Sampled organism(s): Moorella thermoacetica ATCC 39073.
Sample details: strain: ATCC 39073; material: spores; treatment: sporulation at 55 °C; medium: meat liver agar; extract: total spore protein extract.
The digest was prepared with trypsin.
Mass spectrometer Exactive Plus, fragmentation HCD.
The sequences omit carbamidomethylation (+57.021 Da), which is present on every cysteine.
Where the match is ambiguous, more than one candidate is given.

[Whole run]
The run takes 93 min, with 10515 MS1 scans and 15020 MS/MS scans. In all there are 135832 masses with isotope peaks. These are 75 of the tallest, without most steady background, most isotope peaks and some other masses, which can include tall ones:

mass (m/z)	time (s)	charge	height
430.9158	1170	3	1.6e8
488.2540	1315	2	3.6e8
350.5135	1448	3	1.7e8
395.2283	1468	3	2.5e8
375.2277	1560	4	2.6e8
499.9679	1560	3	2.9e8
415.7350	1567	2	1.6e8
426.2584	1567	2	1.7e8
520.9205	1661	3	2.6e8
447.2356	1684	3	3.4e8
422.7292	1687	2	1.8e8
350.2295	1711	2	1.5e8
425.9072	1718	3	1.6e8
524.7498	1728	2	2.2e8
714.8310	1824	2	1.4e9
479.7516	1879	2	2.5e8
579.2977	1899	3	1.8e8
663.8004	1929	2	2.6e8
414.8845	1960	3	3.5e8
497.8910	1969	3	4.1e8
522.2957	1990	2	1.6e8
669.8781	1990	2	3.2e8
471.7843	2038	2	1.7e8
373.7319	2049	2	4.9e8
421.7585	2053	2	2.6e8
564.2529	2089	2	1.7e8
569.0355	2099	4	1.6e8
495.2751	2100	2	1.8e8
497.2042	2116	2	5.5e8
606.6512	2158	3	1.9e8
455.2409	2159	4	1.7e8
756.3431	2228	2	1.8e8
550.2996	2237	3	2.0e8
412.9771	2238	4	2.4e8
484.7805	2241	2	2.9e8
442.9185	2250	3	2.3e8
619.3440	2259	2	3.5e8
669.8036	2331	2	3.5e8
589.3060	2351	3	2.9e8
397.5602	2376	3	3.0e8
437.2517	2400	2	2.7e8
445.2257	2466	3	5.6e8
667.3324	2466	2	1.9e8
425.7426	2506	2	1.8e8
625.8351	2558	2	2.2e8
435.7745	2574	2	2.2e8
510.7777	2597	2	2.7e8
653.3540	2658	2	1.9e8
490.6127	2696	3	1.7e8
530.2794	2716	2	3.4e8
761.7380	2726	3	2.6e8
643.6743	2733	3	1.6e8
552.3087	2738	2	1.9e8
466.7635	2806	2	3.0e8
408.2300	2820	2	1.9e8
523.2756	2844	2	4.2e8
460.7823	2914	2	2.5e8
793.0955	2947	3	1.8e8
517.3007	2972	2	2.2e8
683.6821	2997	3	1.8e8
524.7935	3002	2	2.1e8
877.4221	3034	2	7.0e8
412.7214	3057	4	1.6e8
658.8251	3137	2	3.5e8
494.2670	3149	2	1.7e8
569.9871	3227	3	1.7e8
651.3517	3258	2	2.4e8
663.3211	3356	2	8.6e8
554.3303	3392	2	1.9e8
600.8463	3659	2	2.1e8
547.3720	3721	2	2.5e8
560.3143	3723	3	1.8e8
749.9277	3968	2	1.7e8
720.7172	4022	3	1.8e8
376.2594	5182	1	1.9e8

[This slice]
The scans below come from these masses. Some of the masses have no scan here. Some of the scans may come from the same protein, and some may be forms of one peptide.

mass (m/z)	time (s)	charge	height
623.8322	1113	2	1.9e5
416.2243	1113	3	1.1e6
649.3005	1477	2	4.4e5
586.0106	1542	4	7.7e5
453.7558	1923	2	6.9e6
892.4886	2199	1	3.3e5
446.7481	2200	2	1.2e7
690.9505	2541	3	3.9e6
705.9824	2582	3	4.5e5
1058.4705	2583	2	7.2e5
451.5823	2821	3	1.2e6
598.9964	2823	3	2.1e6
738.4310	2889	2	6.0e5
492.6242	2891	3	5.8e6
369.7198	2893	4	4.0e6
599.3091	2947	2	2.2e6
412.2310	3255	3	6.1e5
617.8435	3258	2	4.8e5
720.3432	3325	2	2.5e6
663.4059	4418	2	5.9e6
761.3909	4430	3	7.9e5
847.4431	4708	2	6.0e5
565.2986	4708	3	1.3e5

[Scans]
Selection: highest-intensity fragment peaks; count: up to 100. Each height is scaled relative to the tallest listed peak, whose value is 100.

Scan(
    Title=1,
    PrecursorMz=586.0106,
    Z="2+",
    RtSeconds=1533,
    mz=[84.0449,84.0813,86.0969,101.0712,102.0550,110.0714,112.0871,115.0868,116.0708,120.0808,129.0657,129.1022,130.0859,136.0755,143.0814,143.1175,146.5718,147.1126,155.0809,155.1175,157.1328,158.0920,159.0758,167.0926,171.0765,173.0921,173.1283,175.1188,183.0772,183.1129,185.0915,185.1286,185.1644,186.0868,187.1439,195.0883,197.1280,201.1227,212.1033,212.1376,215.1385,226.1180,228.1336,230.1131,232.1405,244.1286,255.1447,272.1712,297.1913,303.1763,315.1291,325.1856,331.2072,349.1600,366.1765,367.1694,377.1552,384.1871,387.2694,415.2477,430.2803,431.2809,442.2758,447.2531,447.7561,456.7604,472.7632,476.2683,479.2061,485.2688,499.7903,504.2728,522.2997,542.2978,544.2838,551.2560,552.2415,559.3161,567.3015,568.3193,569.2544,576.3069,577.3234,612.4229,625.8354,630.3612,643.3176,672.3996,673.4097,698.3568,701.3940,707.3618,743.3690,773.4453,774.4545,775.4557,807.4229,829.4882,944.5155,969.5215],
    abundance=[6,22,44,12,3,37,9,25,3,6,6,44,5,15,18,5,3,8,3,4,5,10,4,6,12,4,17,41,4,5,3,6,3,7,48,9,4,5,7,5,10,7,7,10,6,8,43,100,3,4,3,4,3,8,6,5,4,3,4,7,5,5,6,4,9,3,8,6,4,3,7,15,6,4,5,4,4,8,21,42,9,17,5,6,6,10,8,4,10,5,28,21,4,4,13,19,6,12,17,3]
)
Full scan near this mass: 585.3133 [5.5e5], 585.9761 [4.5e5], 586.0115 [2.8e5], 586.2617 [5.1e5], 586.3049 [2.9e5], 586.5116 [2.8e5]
Likeliest peptide: unidentified
Some peaks fit a peptide that may have been co-isolated: GAVDKANELVR, 2+, precursor 586.33. Ions: b2 (129.0657) | y1 (175.1188) | b3 (228.1336) | y3 (387.2694) | y5 (630.3612) | y6 (701.3940) | y7 (829.4882) | y8 (944.5155)

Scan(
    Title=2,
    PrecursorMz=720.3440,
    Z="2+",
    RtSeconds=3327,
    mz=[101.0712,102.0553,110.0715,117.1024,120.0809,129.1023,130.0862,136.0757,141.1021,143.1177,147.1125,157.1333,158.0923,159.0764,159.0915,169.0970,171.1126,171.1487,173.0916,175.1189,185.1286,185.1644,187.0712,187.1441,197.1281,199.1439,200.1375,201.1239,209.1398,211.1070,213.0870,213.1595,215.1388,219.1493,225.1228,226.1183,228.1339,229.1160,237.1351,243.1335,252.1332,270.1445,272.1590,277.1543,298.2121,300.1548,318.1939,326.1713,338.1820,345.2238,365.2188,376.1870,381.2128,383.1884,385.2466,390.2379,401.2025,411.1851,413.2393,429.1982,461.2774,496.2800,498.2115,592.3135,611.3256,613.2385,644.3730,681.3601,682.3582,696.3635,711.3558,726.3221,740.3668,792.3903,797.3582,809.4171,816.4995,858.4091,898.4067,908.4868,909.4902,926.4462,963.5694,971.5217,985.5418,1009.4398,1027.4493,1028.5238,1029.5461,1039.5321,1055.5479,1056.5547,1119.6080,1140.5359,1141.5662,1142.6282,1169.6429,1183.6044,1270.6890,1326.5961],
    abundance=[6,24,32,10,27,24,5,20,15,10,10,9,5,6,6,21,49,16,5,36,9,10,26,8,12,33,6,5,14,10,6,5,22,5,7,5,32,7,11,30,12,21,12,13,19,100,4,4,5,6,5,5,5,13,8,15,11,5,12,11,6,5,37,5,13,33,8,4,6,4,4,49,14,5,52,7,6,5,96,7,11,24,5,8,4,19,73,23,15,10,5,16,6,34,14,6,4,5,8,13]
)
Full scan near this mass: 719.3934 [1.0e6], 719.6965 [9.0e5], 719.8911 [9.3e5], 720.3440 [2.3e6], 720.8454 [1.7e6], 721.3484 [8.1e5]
Likeliest peptide: LGELETALDCYR
Confidence: 0.99
From: Uncharacterized protein (Moth_1146, Q2RJC9)
Peaks accounted for: b3 (300.1548) | y7 (898.4067) | y8 (1027.4493) | y6 (797.3582) | b2 (171.1126) | y5 (726.3221) | y3 (498.2115) | y1 (175.1189) | y9 (1140.5359) | y4 (613.2385) | internal EL (243.1335) | internal GE (187.0712) | imm. E (102.0553) | internal EL-CO (215.1388) | imm. Y (136.0757) | y8-H2O (1009.4398) | y11 (1326.5961) | a3 (272.1590) | b4 (413.2393) | internal TALD (401.2025) | internal GELE (429.1982) | a2 (143.1177) | internal AL-CO (157.1333) | internal AL (185.1286) | a4 (385.2466) | internal EL-H2O (225.1228) | internal LD (229.1160) | internal GE-CO (159.0764) | internal LD-CO (201.1239) | internal TA (173.0916) | y2 (338.1820) | y1-NH3 (158.0923)
Further peaks fit a co-eluting peptide: VVVIGGGNVAIDVAR, 2+, precursor 719.92. Ions: b2 (199.1439) | b3 (298.2121) | y3 (345.2238) | y6 (644.3730) | y10 (971.5217)

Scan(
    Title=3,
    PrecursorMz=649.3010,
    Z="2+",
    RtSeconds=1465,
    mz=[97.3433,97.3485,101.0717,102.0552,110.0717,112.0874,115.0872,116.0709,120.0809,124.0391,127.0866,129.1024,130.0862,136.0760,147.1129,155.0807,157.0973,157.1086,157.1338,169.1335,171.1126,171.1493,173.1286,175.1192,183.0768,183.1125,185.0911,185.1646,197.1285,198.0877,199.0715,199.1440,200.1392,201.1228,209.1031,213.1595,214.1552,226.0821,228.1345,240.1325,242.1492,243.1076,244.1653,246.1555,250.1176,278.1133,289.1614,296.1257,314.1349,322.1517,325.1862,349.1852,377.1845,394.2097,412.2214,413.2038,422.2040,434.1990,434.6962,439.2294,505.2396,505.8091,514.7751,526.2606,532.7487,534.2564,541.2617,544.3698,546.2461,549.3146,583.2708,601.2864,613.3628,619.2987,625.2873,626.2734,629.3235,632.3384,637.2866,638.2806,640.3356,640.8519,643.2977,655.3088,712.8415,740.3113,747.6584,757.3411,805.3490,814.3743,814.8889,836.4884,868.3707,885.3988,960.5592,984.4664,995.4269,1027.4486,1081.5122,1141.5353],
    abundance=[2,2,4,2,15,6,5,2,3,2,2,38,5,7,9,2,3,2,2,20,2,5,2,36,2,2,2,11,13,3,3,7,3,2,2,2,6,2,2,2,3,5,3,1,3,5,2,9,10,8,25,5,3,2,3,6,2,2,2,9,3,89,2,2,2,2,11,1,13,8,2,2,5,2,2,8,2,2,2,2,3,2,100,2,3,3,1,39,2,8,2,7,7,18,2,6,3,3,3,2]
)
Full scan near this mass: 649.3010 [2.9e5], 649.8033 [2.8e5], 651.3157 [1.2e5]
Likeliest peptide: [Acetyl]-SSPVQNPPCNR
Confidence: 0.99
From: Uncharacterized protein (Moth_1146, Q2RJC9)
Peaks accounted for: y5 (643.2977) | y6 (757.3411) | y1 (175.1192) | internal PVQ (325.1862) | internal PV-CO (169.1335) | y7 (885.3988) | internal PV (197.1285) | y4 (546.2461) | b5 (541.2617) | b3 (314.1349) | b3-H2O (296.1257) | internal PVQN (439.2294) | y5^2+ (322.1517) | y5-NH3 (626.2734) | y7-NH3 (868.3707) | imm. R-NH3 (112.0874) | b4 (413.2038) | y8 (984.4664) | internal QN (243.1076) | imm. Q (101.0717) | b2-H2O (199.0715) | internal VQ-CO (200.1392) | internal SPVQ (412.2214) | internal SP-CO (157.0973) | y9 (1081.5122) | y6-NH3 (740.3113) | y9-NH3^2+ (532.7487) | y2 (289.1614) | internal VQ (228.1345) | internal SP (185.0911) | b6-NH3 (638.2806) | y1-H2O (157.1086) | a1 (102.0552) | b6 (655.3088)

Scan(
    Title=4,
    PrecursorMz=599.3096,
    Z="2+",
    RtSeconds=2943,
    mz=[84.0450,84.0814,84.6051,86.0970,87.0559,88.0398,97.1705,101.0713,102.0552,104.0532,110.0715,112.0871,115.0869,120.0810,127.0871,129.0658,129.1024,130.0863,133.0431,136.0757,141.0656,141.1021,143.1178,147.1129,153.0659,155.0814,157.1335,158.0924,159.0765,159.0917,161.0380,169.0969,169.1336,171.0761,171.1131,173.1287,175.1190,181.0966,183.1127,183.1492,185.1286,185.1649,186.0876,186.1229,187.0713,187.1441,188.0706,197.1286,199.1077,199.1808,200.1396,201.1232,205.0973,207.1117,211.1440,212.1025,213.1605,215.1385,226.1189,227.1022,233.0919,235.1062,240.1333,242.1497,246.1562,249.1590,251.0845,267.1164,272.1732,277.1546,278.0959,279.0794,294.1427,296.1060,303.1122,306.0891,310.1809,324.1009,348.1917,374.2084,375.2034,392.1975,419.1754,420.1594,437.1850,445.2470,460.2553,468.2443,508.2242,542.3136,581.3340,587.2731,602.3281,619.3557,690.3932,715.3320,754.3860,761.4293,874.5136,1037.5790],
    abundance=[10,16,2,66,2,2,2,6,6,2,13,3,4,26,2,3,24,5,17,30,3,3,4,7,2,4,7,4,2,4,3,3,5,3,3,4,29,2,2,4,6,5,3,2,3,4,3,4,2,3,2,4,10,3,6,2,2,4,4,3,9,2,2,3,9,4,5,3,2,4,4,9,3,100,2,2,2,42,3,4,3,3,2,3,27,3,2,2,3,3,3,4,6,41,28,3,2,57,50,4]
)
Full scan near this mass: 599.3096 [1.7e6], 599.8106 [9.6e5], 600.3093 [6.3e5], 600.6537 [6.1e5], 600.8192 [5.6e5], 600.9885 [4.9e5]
Likeliest peptide: CYLAAPLYAR
Confidence: 0.99
From: Uncharacterized protein (Moth_1146, Q2RJC9)
Peaks accounted for: a2 (296.1060) | imm. L/I (86.0970) | y7 (761.4293) | y8 (874.5136) | b2 (324.1009) | y5 (619.3557) | imm. Y (136.0757) | y1 (175.1190) | y6 (690.3932) | b3 (437.1850) | a1 (133.0431) | y2 (246.1562) | internal LA-CO (157.1335) | internal LA (185.1286) | y5-NH3 (602.3281) | internal PL (211.1440) | internal PL-CO (183.1492) | internal YL-CO (249.1590) | y9 (1037.5790) | y1-NH3 (158.0924) | internal PLY (374.2084) | internal YL (277.1546) | imm. R-NH3 (112.0871) | b4 (508.2242) | internal AP-CO (141.1021) | internal YLA (348.1917) | internal AP (169.0969) | internal YA-CO (207.1117) | internal APLY (445.2470) | y5^2+ (310.1809) | b2-H2O (306.0891) | internal AAP (240.1333) | b3-H2O (419.1754) | internal YA (235.1062)

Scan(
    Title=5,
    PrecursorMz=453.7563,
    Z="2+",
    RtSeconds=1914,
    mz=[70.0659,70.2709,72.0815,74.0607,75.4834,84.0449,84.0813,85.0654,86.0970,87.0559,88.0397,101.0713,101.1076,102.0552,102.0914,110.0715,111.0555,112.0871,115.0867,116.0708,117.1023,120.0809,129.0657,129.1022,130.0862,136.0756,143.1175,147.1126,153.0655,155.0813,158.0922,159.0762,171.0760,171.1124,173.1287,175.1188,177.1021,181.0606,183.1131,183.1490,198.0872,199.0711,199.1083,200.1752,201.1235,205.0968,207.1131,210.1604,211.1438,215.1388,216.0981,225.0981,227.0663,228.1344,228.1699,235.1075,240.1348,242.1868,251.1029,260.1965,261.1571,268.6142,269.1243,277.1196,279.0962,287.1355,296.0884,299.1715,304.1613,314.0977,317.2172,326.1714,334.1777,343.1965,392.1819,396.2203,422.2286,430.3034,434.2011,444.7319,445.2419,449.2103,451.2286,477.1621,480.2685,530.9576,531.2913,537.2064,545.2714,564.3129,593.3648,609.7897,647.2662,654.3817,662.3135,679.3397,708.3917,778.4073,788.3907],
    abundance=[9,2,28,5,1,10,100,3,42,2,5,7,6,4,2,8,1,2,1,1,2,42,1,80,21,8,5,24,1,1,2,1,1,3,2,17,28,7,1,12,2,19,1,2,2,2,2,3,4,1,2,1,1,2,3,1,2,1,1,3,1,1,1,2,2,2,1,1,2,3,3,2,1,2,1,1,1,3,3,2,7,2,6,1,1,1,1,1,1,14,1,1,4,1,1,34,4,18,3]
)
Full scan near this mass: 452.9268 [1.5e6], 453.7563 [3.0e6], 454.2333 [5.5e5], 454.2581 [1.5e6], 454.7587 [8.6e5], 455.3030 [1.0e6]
Likeliest peptide: KVDIFER
Confidence: 0.99
From: 4Fe-4S ferredoxin, iron-sulfur binding protein (Moth_0809, Q2RKB2)
Peaks accounted for: imm. K-NH3 (84.0813) | imm. L/I (86.0970) | imm. F (120.0809) | y5 (679.3397) | imm. V (72.0815) | y6 (778.4073) | y1 (175.1188) | y4 (564.3129) | imm. E-H2O (84.0449) | prec-NH3^2+ (445.2419) | a1 (101.1076) | y3 (451.2286) | imm. D (88.0397) | b2-NH3 (211.1438) | imm. E (102.0552) | y3-NH3 (434.2011) | b2 (228.1699) | b2-H2O (210.1604) | imm. R-NH3 (112.0871) | y1-NH3 (158.0922) | y2 (304.1613) | a2 (200.1752) | b3 (343.1965) | y2-NH3 (287.1355) | b3-NH3 (326.1714) | y5-NH3 (662.3135)

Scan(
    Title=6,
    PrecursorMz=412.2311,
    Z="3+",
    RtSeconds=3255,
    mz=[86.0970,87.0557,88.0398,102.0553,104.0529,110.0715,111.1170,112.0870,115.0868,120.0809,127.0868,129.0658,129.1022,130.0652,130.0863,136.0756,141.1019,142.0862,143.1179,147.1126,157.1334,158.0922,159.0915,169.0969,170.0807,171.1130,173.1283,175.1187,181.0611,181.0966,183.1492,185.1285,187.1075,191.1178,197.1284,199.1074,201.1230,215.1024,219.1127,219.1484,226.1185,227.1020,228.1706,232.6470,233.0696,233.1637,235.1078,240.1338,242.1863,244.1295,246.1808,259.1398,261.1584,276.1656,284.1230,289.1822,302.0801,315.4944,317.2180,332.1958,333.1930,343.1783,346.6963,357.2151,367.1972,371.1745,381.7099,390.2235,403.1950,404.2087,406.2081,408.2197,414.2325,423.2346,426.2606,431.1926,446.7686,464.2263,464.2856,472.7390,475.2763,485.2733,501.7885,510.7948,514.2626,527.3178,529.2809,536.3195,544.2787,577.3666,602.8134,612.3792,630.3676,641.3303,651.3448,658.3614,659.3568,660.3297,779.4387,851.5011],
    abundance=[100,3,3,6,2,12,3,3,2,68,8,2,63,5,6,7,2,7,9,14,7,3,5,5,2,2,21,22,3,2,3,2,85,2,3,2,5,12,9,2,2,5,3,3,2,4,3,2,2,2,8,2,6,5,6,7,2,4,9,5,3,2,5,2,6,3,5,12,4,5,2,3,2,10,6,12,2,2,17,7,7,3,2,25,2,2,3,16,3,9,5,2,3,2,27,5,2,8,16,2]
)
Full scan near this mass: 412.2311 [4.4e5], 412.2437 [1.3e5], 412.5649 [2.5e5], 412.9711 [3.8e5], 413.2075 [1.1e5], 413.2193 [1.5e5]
Likeliest peptide: DVAGIKDIFTR
Confidence: 0.99
From: 4Fe-4S ferredoxin, iron-sulfur binding protein (Moth_0809, Q2RKB2)
Peaks accounted for: imm. L/I (86.0970) | a2 (187.1075) | imm. F (120.0809) | y5 (651.3448) | y9^2+ (510.7948) | y1 (175.1187) | y6 (779.4387) | y4 (536.3195) | y6^2+ (390.2235) | b2 (215.1024) | y3 (423.2346) | internal VA-CO (143.1179) | y8^2+ (475.2763) | internal IF (261.1584) | y6-NH3^2+ (381.7099) | y2 (276.1656) | internal IF-CO (233.1637) | a1 (88.0398) | imm. R-NH3 (112.0870) | y1-NH3 (158.0922) | y2-NH3 (259.1398) | internal VA (171.1130) | internal GIKD (414.2325) | internal IK (242.1863) | internal IKD (357.2151) | internal KD (244.1295) | internal AG (129.0658) | y9-H2O^2+ (501.7885) | y7^2+ (446.7686) | y3-NH3 (406.2081)

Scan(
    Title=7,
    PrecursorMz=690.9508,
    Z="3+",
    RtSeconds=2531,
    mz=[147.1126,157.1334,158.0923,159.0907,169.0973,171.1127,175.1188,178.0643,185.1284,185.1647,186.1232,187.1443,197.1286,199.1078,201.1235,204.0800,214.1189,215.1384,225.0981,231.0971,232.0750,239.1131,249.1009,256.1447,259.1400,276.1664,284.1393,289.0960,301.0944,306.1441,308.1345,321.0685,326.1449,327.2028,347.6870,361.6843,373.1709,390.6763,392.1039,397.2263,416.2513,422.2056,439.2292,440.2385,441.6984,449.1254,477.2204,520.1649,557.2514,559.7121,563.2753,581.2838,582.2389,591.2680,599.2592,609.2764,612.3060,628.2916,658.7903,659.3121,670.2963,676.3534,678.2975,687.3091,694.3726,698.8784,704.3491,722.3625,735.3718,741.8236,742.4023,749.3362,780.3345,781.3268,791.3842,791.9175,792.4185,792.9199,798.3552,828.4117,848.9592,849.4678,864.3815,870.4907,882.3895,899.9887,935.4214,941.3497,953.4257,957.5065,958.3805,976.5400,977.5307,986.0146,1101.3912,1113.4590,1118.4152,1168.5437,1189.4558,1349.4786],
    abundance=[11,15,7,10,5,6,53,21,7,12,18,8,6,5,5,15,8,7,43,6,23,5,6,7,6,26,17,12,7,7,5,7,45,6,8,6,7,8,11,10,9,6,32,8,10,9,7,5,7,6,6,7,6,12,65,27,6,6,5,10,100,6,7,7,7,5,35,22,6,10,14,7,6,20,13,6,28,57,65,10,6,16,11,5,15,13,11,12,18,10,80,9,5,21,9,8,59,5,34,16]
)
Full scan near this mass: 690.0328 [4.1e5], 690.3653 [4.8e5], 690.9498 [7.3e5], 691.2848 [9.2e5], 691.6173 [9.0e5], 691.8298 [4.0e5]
Likeliest peptide: SHTPWLCACCQACYTR
Confidence: 0.99
From: 4Fe-4S ferredoxin, iron-sulfur binding protein (Moth_0809, Q2RKB2)
Peaks accounted for: y5 (670.2963) | y7 (958.3805) | y4 (599.2592) | y6 (798.3552) | y8 (1118.4152) | y1 (175.1188) | b3 (326.1449) | b2 (225.0981) | b6-H2O (704.3491) | y9 (1189.4558) | y3 (439.2292) | b5 (609.2764) | y2 (276.1664) | internal CA (232.0750) | b6 (722.3625) | y6-NH3 (781.3268) | b8 (953.4257) | internal PW (284.1393) | y10 (1349.4786) | b7 (882.3895) | internal CA-CO (204.0800) | internal CQ (289.0960) | b5-H2O (591.2680) | internal CAC (392.1039) | b8-H2O (935.4214) | b7-H2O (864.3815) | b7^2+ (441.6984) | imm. W (159.0907) | internal CCQ (449.1254) | y8-NH3 (1101.3912) | y6-H2O^2+ (390.6763) | b9 (1113.4590) | internal CC (321.0685) | y1-NH3 (158.0923) | internal PW-CO (256.1447) | internal PWLC (557.2514) | b8^2+ (477.2204) | a5 (581.2838) | y4-NH3 (582.2389) | internal PWLCA (628.2916) | y3-NH3 (422.2056) | internal TP-CO (171.1127) | y2-NH3 (259.1400) | y8^2+ (559.7121) | b6^2+ (361.6843) | internal HT (239.1131) | b3-H2O (308.1345) | internal TP (199.1078) | internal ACCQ (520.1649)

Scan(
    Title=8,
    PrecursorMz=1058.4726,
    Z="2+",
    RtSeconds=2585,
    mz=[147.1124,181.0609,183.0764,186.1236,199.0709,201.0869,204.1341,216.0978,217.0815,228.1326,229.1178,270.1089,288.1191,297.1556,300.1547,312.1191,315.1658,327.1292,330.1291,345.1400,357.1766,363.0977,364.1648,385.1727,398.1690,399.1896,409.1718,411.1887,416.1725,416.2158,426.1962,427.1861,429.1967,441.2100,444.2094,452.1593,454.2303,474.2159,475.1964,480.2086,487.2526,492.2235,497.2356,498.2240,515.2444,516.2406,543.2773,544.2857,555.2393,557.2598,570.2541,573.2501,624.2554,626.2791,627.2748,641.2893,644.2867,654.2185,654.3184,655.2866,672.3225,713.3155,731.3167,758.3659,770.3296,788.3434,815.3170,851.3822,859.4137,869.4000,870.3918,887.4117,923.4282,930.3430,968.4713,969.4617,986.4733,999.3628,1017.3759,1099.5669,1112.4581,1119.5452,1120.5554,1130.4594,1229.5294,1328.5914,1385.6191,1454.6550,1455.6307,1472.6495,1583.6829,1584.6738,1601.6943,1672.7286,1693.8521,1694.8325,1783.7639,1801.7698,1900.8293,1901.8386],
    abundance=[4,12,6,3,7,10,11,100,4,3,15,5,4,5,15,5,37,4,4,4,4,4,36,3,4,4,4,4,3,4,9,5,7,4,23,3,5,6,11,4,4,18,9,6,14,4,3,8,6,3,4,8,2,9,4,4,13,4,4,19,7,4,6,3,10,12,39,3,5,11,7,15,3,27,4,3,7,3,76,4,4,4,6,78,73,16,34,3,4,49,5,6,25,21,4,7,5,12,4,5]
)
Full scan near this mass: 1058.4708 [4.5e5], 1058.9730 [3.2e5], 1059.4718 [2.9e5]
Likeliest peptide: SQVEAESGVVLSDCYQCGK
Confidence: 0.99
From: 4Fe-4S ferredoxin, iron-sulfur binding protein (Moth_0809, Q2RKB2)
Peaks accounted for: b2 (216.0978) | y9 (1130.4594) | y8 (1017.3759) | y10 (1229.5294) | y13 (1472.6495) | y6 (815.3170) | b3 (315.1658) | y3 (364.1648) | y12 (1385.6191) | y7 (930.3430) | y14 (1601.6943) | b4 (444.2094) | y15 (1672.7286) | y5 (655.2866) | y4 (492.2235) | y11 (1328.5914) | b9 (887.4117) | internal VEA (300.1547) | internal VE (229.1178) | b5 (515.2444) | b6 (644.2867) | b8 (788.3434) | y16 (1801.7698) | y4-NH3 (475.1964) | b9-H2O (869.4000) | y2 (204.1341) | internal EA (201.0869) | b8-H2O (770.3296) | b5-H2O (497.2356) | b6-H2O (626.2791) | b4-H2O (426.1962) | internal VEAE (429.1967) | b2-NH3 (199.0709) | b10 (986.4733) | y4-H2O (474.2159) | b7 (731.3167) | internal EA-H2O (183.0764) | y14-NH3 (1584.6738) | b5-NH3 (498.2240) | b3-H2O (297.1556) | a9 (859.4137) | internal EAE-H2O (312.1191) | internal AES-H2O (270.1089) | y16-H2O (1783.7639) | y14-H2O (1583.6829) | b4-NH3 (427.1861) | y17 13C (1901.8386) | internal EAE (330.1291) | internal ES (217.0815) | a4 (416.2158) | y9-H2O (1112.4581) | y1 (147.1124) | b10-H2O (968.4713) | internal QVE (357.1766) | b7-H2O (713.3155) | y13-NH3 (1455.6307) | internal AESG (345.1400) | a5 (487.2526) | b11 (1099.5669) | internal AES (288.1191) | internal SDC (363.0977) | y17 (1900.8293) | internal CYQ (452.1593) | y2-H2O (186.1236) | y8-H2O (999.3628) | internal QV (228.1326)

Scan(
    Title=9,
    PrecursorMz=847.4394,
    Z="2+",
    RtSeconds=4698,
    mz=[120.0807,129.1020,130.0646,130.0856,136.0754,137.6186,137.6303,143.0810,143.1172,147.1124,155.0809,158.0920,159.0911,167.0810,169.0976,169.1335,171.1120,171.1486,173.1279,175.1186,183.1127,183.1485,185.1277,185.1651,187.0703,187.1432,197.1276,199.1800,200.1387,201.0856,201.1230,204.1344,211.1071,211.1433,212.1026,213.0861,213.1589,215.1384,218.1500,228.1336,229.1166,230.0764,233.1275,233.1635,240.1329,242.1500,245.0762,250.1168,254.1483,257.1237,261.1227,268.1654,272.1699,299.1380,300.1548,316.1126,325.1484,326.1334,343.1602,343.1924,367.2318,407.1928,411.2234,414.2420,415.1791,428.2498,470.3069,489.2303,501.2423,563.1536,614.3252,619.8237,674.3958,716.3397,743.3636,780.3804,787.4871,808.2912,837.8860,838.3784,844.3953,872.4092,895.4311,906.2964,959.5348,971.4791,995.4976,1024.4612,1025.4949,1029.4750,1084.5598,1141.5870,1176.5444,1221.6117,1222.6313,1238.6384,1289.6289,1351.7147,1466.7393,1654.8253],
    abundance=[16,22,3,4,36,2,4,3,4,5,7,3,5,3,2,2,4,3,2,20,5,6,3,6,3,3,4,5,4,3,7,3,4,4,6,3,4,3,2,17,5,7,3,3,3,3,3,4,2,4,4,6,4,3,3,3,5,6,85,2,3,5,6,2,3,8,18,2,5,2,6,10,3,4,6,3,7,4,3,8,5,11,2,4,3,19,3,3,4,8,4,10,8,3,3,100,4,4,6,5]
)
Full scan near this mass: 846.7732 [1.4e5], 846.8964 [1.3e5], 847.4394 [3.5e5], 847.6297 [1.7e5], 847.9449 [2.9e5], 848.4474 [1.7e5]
Likeliest peptide: LNDLPGIVEELYYR
Confidence: 0.99
From: NADH dehydrogenase (Ubiquinone), 30 kDa subunit (Moth_2186, Q2RGG4)
Peaks accounted for: y10 (1238.6384) | b3 (343.1602) | imm. Y (136.0754) | y1 (175.1186) | y7 (971.4791) | b2 (228.1336) | y6 (872.4092) | y10^2+ (619.8237) | y9 (1141.5870) | internal PG (155.0809) | internal ND (230.0764) | internal DL-CO (201.1230) | b3-NH3 (326.1334) | internal IV-CO (185.1651) | y5 (743.3636) | y4 (614.3252) | y12 (1466.7393) | internal LP-CO (183.1485) | internal LPG (268.1654) | internal DL (229.1166) | y3 (501.2423) | b3-H2O (325.1484) | b2-NH3 (211.1071) | y11 (1351.7147) | a2 (200.1387) | internal IV (213.1589) | internal GI (171.1120) | internal LP (211.1433) | internal GI-CO (143.1172) | y8 (1084.5598) | y10-NH3 (1221.6117) | internal PGIV (367.2318) | y1-NH3 (158.0920)

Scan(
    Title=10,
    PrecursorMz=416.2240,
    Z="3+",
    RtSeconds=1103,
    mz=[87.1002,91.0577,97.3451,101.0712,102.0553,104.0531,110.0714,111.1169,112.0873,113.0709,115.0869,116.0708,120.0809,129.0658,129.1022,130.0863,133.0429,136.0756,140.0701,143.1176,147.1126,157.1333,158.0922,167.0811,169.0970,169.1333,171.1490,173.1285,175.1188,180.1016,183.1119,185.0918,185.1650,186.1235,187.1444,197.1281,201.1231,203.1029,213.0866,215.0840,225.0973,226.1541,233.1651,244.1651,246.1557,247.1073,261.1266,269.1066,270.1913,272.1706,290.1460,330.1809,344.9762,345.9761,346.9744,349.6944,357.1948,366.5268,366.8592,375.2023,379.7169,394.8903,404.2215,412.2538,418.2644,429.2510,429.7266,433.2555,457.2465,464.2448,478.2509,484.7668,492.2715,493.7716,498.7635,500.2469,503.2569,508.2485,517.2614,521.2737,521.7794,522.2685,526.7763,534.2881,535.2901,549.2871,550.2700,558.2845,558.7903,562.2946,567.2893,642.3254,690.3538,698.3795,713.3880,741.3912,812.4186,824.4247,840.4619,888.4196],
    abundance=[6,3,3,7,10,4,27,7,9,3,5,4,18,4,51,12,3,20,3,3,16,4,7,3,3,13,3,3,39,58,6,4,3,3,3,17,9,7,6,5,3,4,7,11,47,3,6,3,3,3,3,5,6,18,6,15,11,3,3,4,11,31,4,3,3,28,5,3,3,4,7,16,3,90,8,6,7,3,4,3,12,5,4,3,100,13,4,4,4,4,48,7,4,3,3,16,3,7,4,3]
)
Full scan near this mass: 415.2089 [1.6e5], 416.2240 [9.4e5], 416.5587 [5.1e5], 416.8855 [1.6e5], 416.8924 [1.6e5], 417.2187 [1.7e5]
Likeliest peptide: LM[Oxidation]EVVRQEAR
Confidence: 0.99
From: 4Fe-4S ferredoxin, iron-sulfur binding protein (Moth_0809, Q2RKB2)
Peaks accounted for: y9-CH4SO^2+ (535.2901) | y8^2+ (493.7716) | y9^2+ (567.2893) | y2 (246.1557) | y1 (175.1188) | prec-CH4SO^3+ (394.8903) | y7^2+ (429.2510) | b2-CH4SO (197.1281) | y8-H2O^2+ (484.7668) | y6^2+ (379.7169) | imm. E (102.0553) | imm. R-NH3 (112.0873) | y4 (503.2569) | imm. Q (101.0712) | y5-NH3 (642.3254) | y1-NH3 (158.0922) | b2 (261.1266) | y5^2+ (330.1809) | imm. M (104.0531) | y7-NH3 (840.4619) | y9-H2O^2+ 13C (558.7903) | y9-H2O^2+ (558.2845) | y3 (375.2023)
Further peaks fit a co-eluting peptide: RLYEQM[Oxidation]PAPK, 3+, precursor 416.89. Ions: y1 (147.1126) | y2 (244.1651) | b2 (270.1913) | y4 (412.2538) | b3 (433.2555) | b4 (562.2946) | b5 (690.3538)

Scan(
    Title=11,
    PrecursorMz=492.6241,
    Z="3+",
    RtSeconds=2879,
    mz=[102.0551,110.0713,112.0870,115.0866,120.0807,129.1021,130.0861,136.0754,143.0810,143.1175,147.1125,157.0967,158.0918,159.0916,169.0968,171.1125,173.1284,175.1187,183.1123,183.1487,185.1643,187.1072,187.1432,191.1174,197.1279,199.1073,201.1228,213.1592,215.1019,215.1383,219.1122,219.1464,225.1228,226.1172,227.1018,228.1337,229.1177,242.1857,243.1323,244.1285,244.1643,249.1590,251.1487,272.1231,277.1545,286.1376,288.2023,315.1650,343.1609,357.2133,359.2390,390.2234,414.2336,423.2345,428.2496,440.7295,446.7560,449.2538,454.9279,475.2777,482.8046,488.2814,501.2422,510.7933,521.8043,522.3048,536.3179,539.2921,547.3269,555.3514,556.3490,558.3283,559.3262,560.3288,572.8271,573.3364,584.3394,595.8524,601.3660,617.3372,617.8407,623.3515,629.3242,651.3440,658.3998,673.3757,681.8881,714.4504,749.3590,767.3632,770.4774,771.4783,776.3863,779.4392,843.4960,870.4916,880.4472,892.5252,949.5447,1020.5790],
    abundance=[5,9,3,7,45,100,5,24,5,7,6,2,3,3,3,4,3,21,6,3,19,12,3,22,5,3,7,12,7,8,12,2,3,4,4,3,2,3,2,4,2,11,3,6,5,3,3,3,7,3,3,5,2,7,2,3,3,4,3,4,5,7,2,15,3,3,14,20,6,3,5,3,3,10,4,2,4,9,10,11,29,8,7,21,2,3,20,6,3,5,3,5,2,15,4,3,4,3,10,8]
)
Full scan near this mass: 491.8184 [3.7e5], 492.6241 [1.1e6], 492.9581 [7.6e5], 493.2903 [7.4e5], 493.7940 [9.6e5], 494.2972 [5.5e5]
Against scan 6, this peptide measures about 241.18 Da heavier. Shared peaks include scan 6's y1, y3, y4, y5, y6, y6^2+, y8^2+ and y9^2+.
Likeliest peptide: IKDVAGIKDIFTR
Confidence: 0.99
From: 4Fe-4S ferredoxin, iron-sulfur binding protein (Moth_0809, Q2RKB2)
Peaks accounted for: imm. F (120.0807) | y11^2+ (617.8407) | y5 (651.3440) | y1 (175.1187) | y12^2+ (681.8881) | y9^2+ (510.7933) | y6 (779.4392) | y4 (536.3179) | y10^2+ (560.3288) | y8 (949.5447) | y9 (1020.5790) | internal DVAG (343.1609) | y3 (423.2345) | y6^2+ (390.2234) | y8^2+ (475.2777) | b6 (584.3394) | y1-NH3 (158.0918) | b2 (242.1857) | b3 (357.2133) | y12-NH3^2+ (673.3757) | y7 (892.5252) | internal DVA (286.1376) | internal VAG (228.1337) | imm. R-NH3 (112.0870) | y12^3+ (454.9279) | internal KDVA (414.2336)

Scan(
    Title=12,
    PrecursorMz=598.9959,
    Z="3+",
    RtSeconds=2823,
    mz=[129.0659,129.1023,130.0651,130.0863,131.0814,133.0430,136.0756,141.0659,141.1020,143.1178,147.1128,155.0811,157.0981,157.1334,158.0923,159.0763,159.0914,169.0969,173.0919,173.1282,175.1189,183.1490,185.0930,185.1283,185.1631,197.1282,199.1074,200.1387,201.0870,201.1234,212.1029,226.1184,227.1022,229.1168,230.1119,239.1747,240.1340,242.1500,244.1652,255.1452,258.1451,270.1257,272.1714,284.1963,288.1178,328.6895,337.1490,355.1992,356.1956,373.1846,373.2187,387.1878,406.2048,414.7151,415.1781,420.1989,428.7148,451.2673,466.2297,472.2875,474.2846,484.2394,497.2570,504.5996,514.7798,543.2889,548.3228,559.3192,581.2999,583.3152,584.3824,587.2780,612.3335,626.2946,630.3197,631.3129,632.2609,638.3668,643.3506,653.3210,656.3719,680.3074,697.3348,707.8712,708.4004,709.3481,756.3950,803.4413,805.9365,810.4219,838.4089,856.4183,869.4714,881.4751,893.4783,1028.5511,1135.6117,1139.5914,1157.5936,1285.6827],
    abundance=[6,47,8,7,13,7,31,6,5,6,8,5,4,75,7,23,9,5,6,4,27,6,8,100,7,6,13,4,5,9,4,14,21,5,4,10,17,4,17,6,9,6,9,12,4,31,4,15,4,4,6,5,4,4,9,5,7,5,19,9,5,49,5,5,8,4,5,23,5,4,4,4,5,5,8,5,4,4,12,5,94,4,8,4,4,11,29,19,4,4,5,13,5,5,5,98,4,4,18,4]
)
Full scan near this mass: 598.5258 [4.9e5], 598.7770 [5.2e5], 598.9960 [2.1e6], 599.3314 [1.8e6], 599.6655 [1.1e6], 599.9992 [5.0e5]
Likeliest peptide: ALVPEKEPQFPSVTPR
Confidence: 0.99
From: NADH dehydrogenase (Ubiquinone), 30 kDa subunit (Moth_2186, Q2RGG4)
Peaks accounted for: b2 (185.1283) | y9 (1028.5511) | y6 (656.3719) | a2 (157.1334) | internal PEKE (484.2394) | y6^2+ (328.6895) | y13^2+ (756.3950) | y1 (175.1189) | y5 (559.3192) | internal PE (227.1022) | y7 (803.4413) | y10 (1157.5936) | internal EK-H2O (240.1340) | internal PEK (355.1992) | internal PQ (226.1184) | internal TP (199.1074) | y11^2+ (643.3506) | b3 (284.1963) | internal PEKEPQ (709.3481) | internal VT (201.1234) | y2 (272.1714) | internal EK (258.1451) | y4 (472.2875) | y9^2+ (514.7798) | internal PS (185.0930) | y1-NH3 (158.0923) | internal VP (197.1282) | y3 (373.2187) | y2-NH3 (255.1452) | y13^3+ (504.5996) | internal EKE (387.1878) | y3-NH3 (356.1956) | y11 (1285.6827) | internal VT-CO (173.1282) | internal PQF (373.1846) | y6-H2O (638.3668) | y14^2+ (805.9365) | internal PS-CO (157.0981) | y12^2+ (707.8712)

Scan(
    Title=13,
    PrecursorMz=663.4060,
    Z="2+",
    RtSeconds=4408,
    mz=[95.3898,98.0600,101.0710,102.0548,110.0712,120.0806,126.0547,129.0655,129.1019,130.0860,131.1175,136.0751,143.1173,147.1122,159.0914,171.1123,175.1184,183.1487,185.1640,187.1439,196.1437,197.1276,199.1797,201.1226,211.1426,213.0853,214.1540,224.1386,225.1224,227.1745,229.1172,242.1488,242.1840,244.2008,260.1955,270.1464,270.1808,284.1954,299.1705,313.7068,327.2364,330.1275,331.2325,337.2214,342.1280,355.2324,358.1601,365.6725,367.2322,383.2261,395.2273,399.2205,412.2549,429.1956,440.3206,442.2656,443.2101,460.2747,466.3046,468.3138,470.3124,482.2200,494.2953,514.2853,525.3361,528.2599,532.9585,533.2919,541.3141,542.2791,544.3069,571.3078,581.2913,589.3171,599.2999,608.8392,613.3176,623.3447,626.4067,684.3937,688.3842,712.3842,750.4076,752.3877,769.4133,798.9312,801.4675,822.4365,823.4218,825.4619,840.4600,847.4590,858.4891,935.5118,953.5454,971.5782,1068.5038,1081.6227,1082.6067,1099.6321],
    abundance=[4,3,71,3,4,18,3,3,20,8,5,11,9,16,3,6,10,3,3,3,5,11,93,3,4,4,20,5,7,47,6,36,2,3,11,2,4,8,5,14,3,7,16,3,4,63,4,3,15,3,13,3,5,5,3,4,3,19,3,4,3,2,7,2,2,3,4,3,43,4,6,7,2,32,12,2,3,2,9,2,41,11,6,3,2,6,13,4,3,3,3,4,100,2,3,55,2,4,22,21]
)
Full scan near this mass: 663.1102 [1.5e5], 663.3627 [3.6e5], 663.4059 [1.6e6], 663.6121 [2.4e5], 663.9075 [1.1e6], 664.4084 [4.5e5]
Likeliest peptide: LLQLGLVEEALK
Confidence: 0.99
From: 4Fe-4S ferredoxin, iron-sulfur binding protein (Moth_0809, Q2RKB2)
Peaks accounted for: y8 (858.4891) | a2 (199.1797) | imm. Q (101.0710) | b3 (355.2324) | y9 (971.5782) | b2 (227.1745) | y10-H2O^2+ (541.3141) | y6 (688.3842) | internal LQ (242.1488) | y5 (589.3171) | y10-NH3 (1082.6067) | y10 (1099.6321) | internal LQ-CO (214.1540) | y1-H2O (129.1019) | y4 (460.2747) | y1 (147.1122) | y3 (331.2325) | y7 (801.4675) | y2 (260.1955) | internal LG-CO (143.1173) | y1-NH3 (130.0860) | internal LGL (284.1954) | y5-H2O (571.3078) | internal EEA (330.1275) | internal VE (229.1172) | internal LG (171.1123) | internal VEEA (429.1956) | internal QLG (299.1705) | internal LQLG (412.2549) | y10-H2O (1081.6227) | internal VEE (358.1601) | b4 (468.3138) | internal GLV (270.1808) | y4-H2O (442.2656) | a3 (327.2364) | internal EEAL (443.2101) | internal GLVE (399.2205) | imm. E (102.0548) | internal VE-CO (201.1226) | a4 (440.3206) | b3-H2O (337.2214) | b5 (525.3361) | y2-H2O (242.1840)

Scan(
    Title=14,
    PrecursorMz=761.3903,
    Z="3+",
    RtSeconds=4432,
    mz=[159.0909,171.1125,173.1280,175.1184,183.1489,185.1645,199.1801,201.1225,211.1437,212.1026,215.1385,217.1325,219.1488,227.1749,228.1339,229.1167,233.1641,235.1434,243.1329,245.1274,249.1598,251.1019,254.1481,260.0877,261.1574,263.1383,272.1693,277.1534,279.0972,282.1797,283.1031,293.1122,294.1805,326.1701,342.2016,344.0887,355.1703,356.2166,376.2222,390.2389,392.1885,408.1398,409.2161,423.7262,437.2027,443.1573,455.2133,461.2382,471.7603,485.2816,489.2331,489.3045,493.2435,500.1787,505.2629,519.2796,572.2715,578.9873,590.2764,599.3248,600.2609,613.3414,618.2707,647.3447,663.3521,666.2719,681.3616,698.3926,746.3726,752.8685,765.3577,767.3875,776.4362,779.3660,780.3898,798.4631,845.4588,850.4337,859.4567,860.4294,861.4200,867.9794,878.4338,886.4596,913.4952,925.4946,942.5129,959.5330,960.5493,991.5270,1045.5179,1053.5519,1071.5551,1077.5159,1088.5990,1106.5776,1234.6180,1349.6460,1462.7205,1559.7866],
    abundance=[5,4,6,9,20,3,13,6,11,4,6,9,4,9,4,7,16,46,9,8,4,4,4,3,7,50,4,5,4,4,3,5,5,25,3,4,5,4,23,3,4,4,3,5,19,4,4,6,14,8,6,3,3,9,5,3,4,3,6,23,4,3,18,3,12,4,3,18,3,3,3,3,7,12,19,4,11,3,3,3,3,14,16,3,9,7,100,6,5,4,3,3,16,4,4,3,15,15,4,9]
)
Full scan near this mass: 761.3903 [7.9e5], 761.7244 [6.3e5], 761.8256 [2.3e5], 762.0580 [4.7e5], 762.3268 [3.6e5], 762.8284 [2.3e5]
Likeliest peptide: unidentified

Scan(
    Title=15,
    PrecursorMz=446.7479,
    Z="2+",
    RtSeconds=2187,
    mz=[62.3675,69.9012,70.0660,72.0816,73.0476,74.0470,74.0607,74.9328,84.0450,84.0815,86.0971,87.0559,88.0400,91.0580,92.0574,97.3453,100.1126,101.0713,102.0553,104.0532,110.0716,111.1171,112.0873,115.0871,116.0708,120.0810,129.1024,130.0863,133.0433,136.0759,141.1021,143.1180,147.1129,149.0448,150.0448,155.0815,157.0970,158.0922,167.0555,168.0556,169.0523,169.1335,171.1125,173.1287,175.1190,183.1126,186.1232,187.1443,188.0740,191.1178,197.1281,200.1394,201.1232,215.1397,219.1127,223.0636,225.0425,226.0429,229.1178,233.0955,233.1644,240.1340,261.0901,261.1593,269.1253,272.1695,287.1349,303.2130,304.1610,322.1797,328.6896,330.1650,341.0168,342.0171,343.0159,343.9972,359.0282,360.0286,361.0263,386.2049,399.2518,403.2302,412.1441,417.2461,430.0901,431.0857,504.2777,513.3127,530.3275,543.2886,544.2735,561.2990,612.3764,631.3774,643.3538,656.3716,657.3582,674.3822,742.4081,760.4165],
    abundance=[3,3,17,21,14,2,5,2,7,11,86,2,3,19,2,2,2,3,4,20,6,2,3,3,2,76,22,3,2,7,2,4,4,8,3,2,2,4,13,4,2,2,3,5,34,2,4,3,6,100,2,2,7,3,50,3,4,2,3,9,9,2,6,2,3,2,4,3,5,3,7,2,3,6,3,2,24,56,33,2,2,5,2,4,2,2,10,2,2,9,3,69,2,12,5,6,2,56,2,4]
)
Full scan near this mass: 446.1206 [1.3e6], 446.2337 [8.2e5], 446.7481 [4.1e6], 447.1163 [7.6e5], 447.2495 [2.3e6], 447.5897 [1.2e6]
Likeliest peptide: AFLGTVER
Confidence: 0.99
From: 4Fe-4S ferredoxin, iron-sulfur binding protein (Moth_0809, Q2RKB2)
Peaks accounted for: a2 (191.1178) | imm. L/I (86.0971) | imm. F (120.0810) | y5 (561.2990) | y6 (674.3822) | b2 (219.1127) | y1 (175.1190) | imm. V (72.0816) | y4 (504.2777) | internal FL-CO (233.1644) | y5-H2O (543.2886) | y6-H2O^2+ (328.6896) | imm. E-H2O (84.0450) | internal TV (201.1232) | y6-H2O (656.3716) | y2 (304.1610) | y3 (403.2302) | internal TV-CO (173.1287) | imm. T (74.0607) | internal LG-CO (143.1180) | imm. E (102.0553) | y2-NH3 (287.1349) | y1-NH3 (158.0922) | internal LG (171.1125) | internal VE (229.1178) | y5-NH3 (544.2735) | imm. R-NH3 (112.0873) | internal TV-H2O (183.1126) | internal FL (261.1593) | y6-NH3 (657.3582) | y3-NH3 (386.2049) | internal TVE (330.1650)
Further peaks fit a co-eluting peptide: METLLER, 2+, precursor 446.23. Ions: b2 (261.0901) | y3 (417.2461) | y4 (530.3275) | y5 (631.3774) | y6 (760.4165)

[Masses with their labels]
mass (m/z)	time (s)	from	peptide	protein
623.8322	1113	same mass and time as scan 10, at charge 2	LM[Oxidation]EVVRQEAR	4Fe-4S ferredoxin, iron-sulfur binding protein (Q2RKB2)
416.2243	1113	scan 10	LM[Oxidation]EVVRQEAR	4Fe-4S ferredoxin, iron-sulfur binding protein (Q2RKB2)
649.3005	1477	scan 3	[Acetyl]-SSPVQNPPCNR	Uncharacterized protein (Q2RJC9)
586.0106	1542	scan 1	unassigned	-
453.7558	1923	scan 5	KVDIFER	4Fe-4S ferredoxin, iron-sulfur binding protein (Q2RKB2)
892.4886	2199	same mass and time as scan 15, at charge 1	AFLGTVER	4Fe-4S ferredoxin, iron-sulfur binding protein (Q2RKB2)
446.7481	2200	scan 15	AFLGTVER	4Fe-4S ferredoxin, iron-sulfur binding protein (Q2RKB2)
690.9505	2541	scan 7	SHTPWLCACCQACYTR	4Fe-4S ferredoxin, iron-sulfur binding protein (Q2RKB2)
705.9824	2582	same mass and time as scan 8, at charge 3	SQVEAESGVVLSDCYQCGK	4Fe-4S ferredoxin, iron-sulfur binding protein (Q2RKB2)
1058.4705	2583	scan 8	SQVEAESGVVLSDCYQCGK	4Fe-4S ferredoxin, iron-sulfur binding protein (Q2RKB2)
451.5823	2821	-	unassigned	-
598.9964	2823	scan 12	ALVPEKEPQFPSVTPR	NADH dehydrogenase (Ubiquinone), 30 kDa subunit (Q2RGG4)
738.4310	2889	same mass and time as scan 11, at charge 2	IKDVAGIKDIFTR	4Fe-4S ferredoxin, iron-sulfur binding protein (Q2RKB2)
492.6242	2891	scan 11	IKDVAGIKDIFTR	4Fe-4S ferredoxin, iron-sulfur binding protein (Q2RKB2)
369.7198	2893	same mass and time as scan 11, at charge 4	IKDVAGIKDIFTR	4Fe-4S ferredoxin, iron-sulfur binding protein (Q2RKB2)
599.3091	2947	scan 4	CYLAAPLYAR	Uncharacterized protein (Q2RJC9)
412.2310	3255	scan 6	DVAGIKDIFTR	4Fe-4S ferredoxin, iron-sulfur binding protein (Q2RKB2)
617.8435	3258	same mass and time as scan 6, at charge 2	DVAGIKDIFTR	4Fe-4S ferredoxin, iron-sulfur binding protein (Q2RKB2)
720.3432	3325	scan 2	LGELETALDCYR	Uncharacterized protein (Q2RJC9)
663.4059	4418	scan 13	LLQLGLVEEALK	4Fe-4S ferredoxin, iron-sulfur binding protein (Q2RKB2)
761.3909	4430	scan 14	unassigned	-
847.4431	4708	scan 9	LNDLPGIVEELYYR	NADH dehydrogenase (Ubiquinone), 30 kDa subunit (Q2RGG4)
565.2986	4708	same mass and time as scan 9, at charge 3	LNDLPGIVEELYYR	NADH dehydrogenase (Ubiquinone), 30 kDa subunit (Q2RGG4)

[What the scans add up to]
- Scans 2, 3 and 4: 3 peptides of Uncharacterized protein (Moth_1146, Q2RJC9). These scans cover residues 4-14, 73-84 and 212-221 of its 299 residues.
- Scans 5, 6, 7, 8, 10, 11, 13 and 15: 8 peptides of 4Fe-4S ferredoxin, iron-sulfur binding protein (Moth_0809, Q2RKB2). These scans cover residues 18-36, 57-84, 94-103, 112-126 and 169-181 of its 190 residues.
- Scans 9 and 12: 2 peptides of NADH dehydrogenase (Ubiquinone), 30 kDa subunit (Moth_2186, Q2RGG4). These scans cover residues 42-55 and 99-114 of its 574 residues.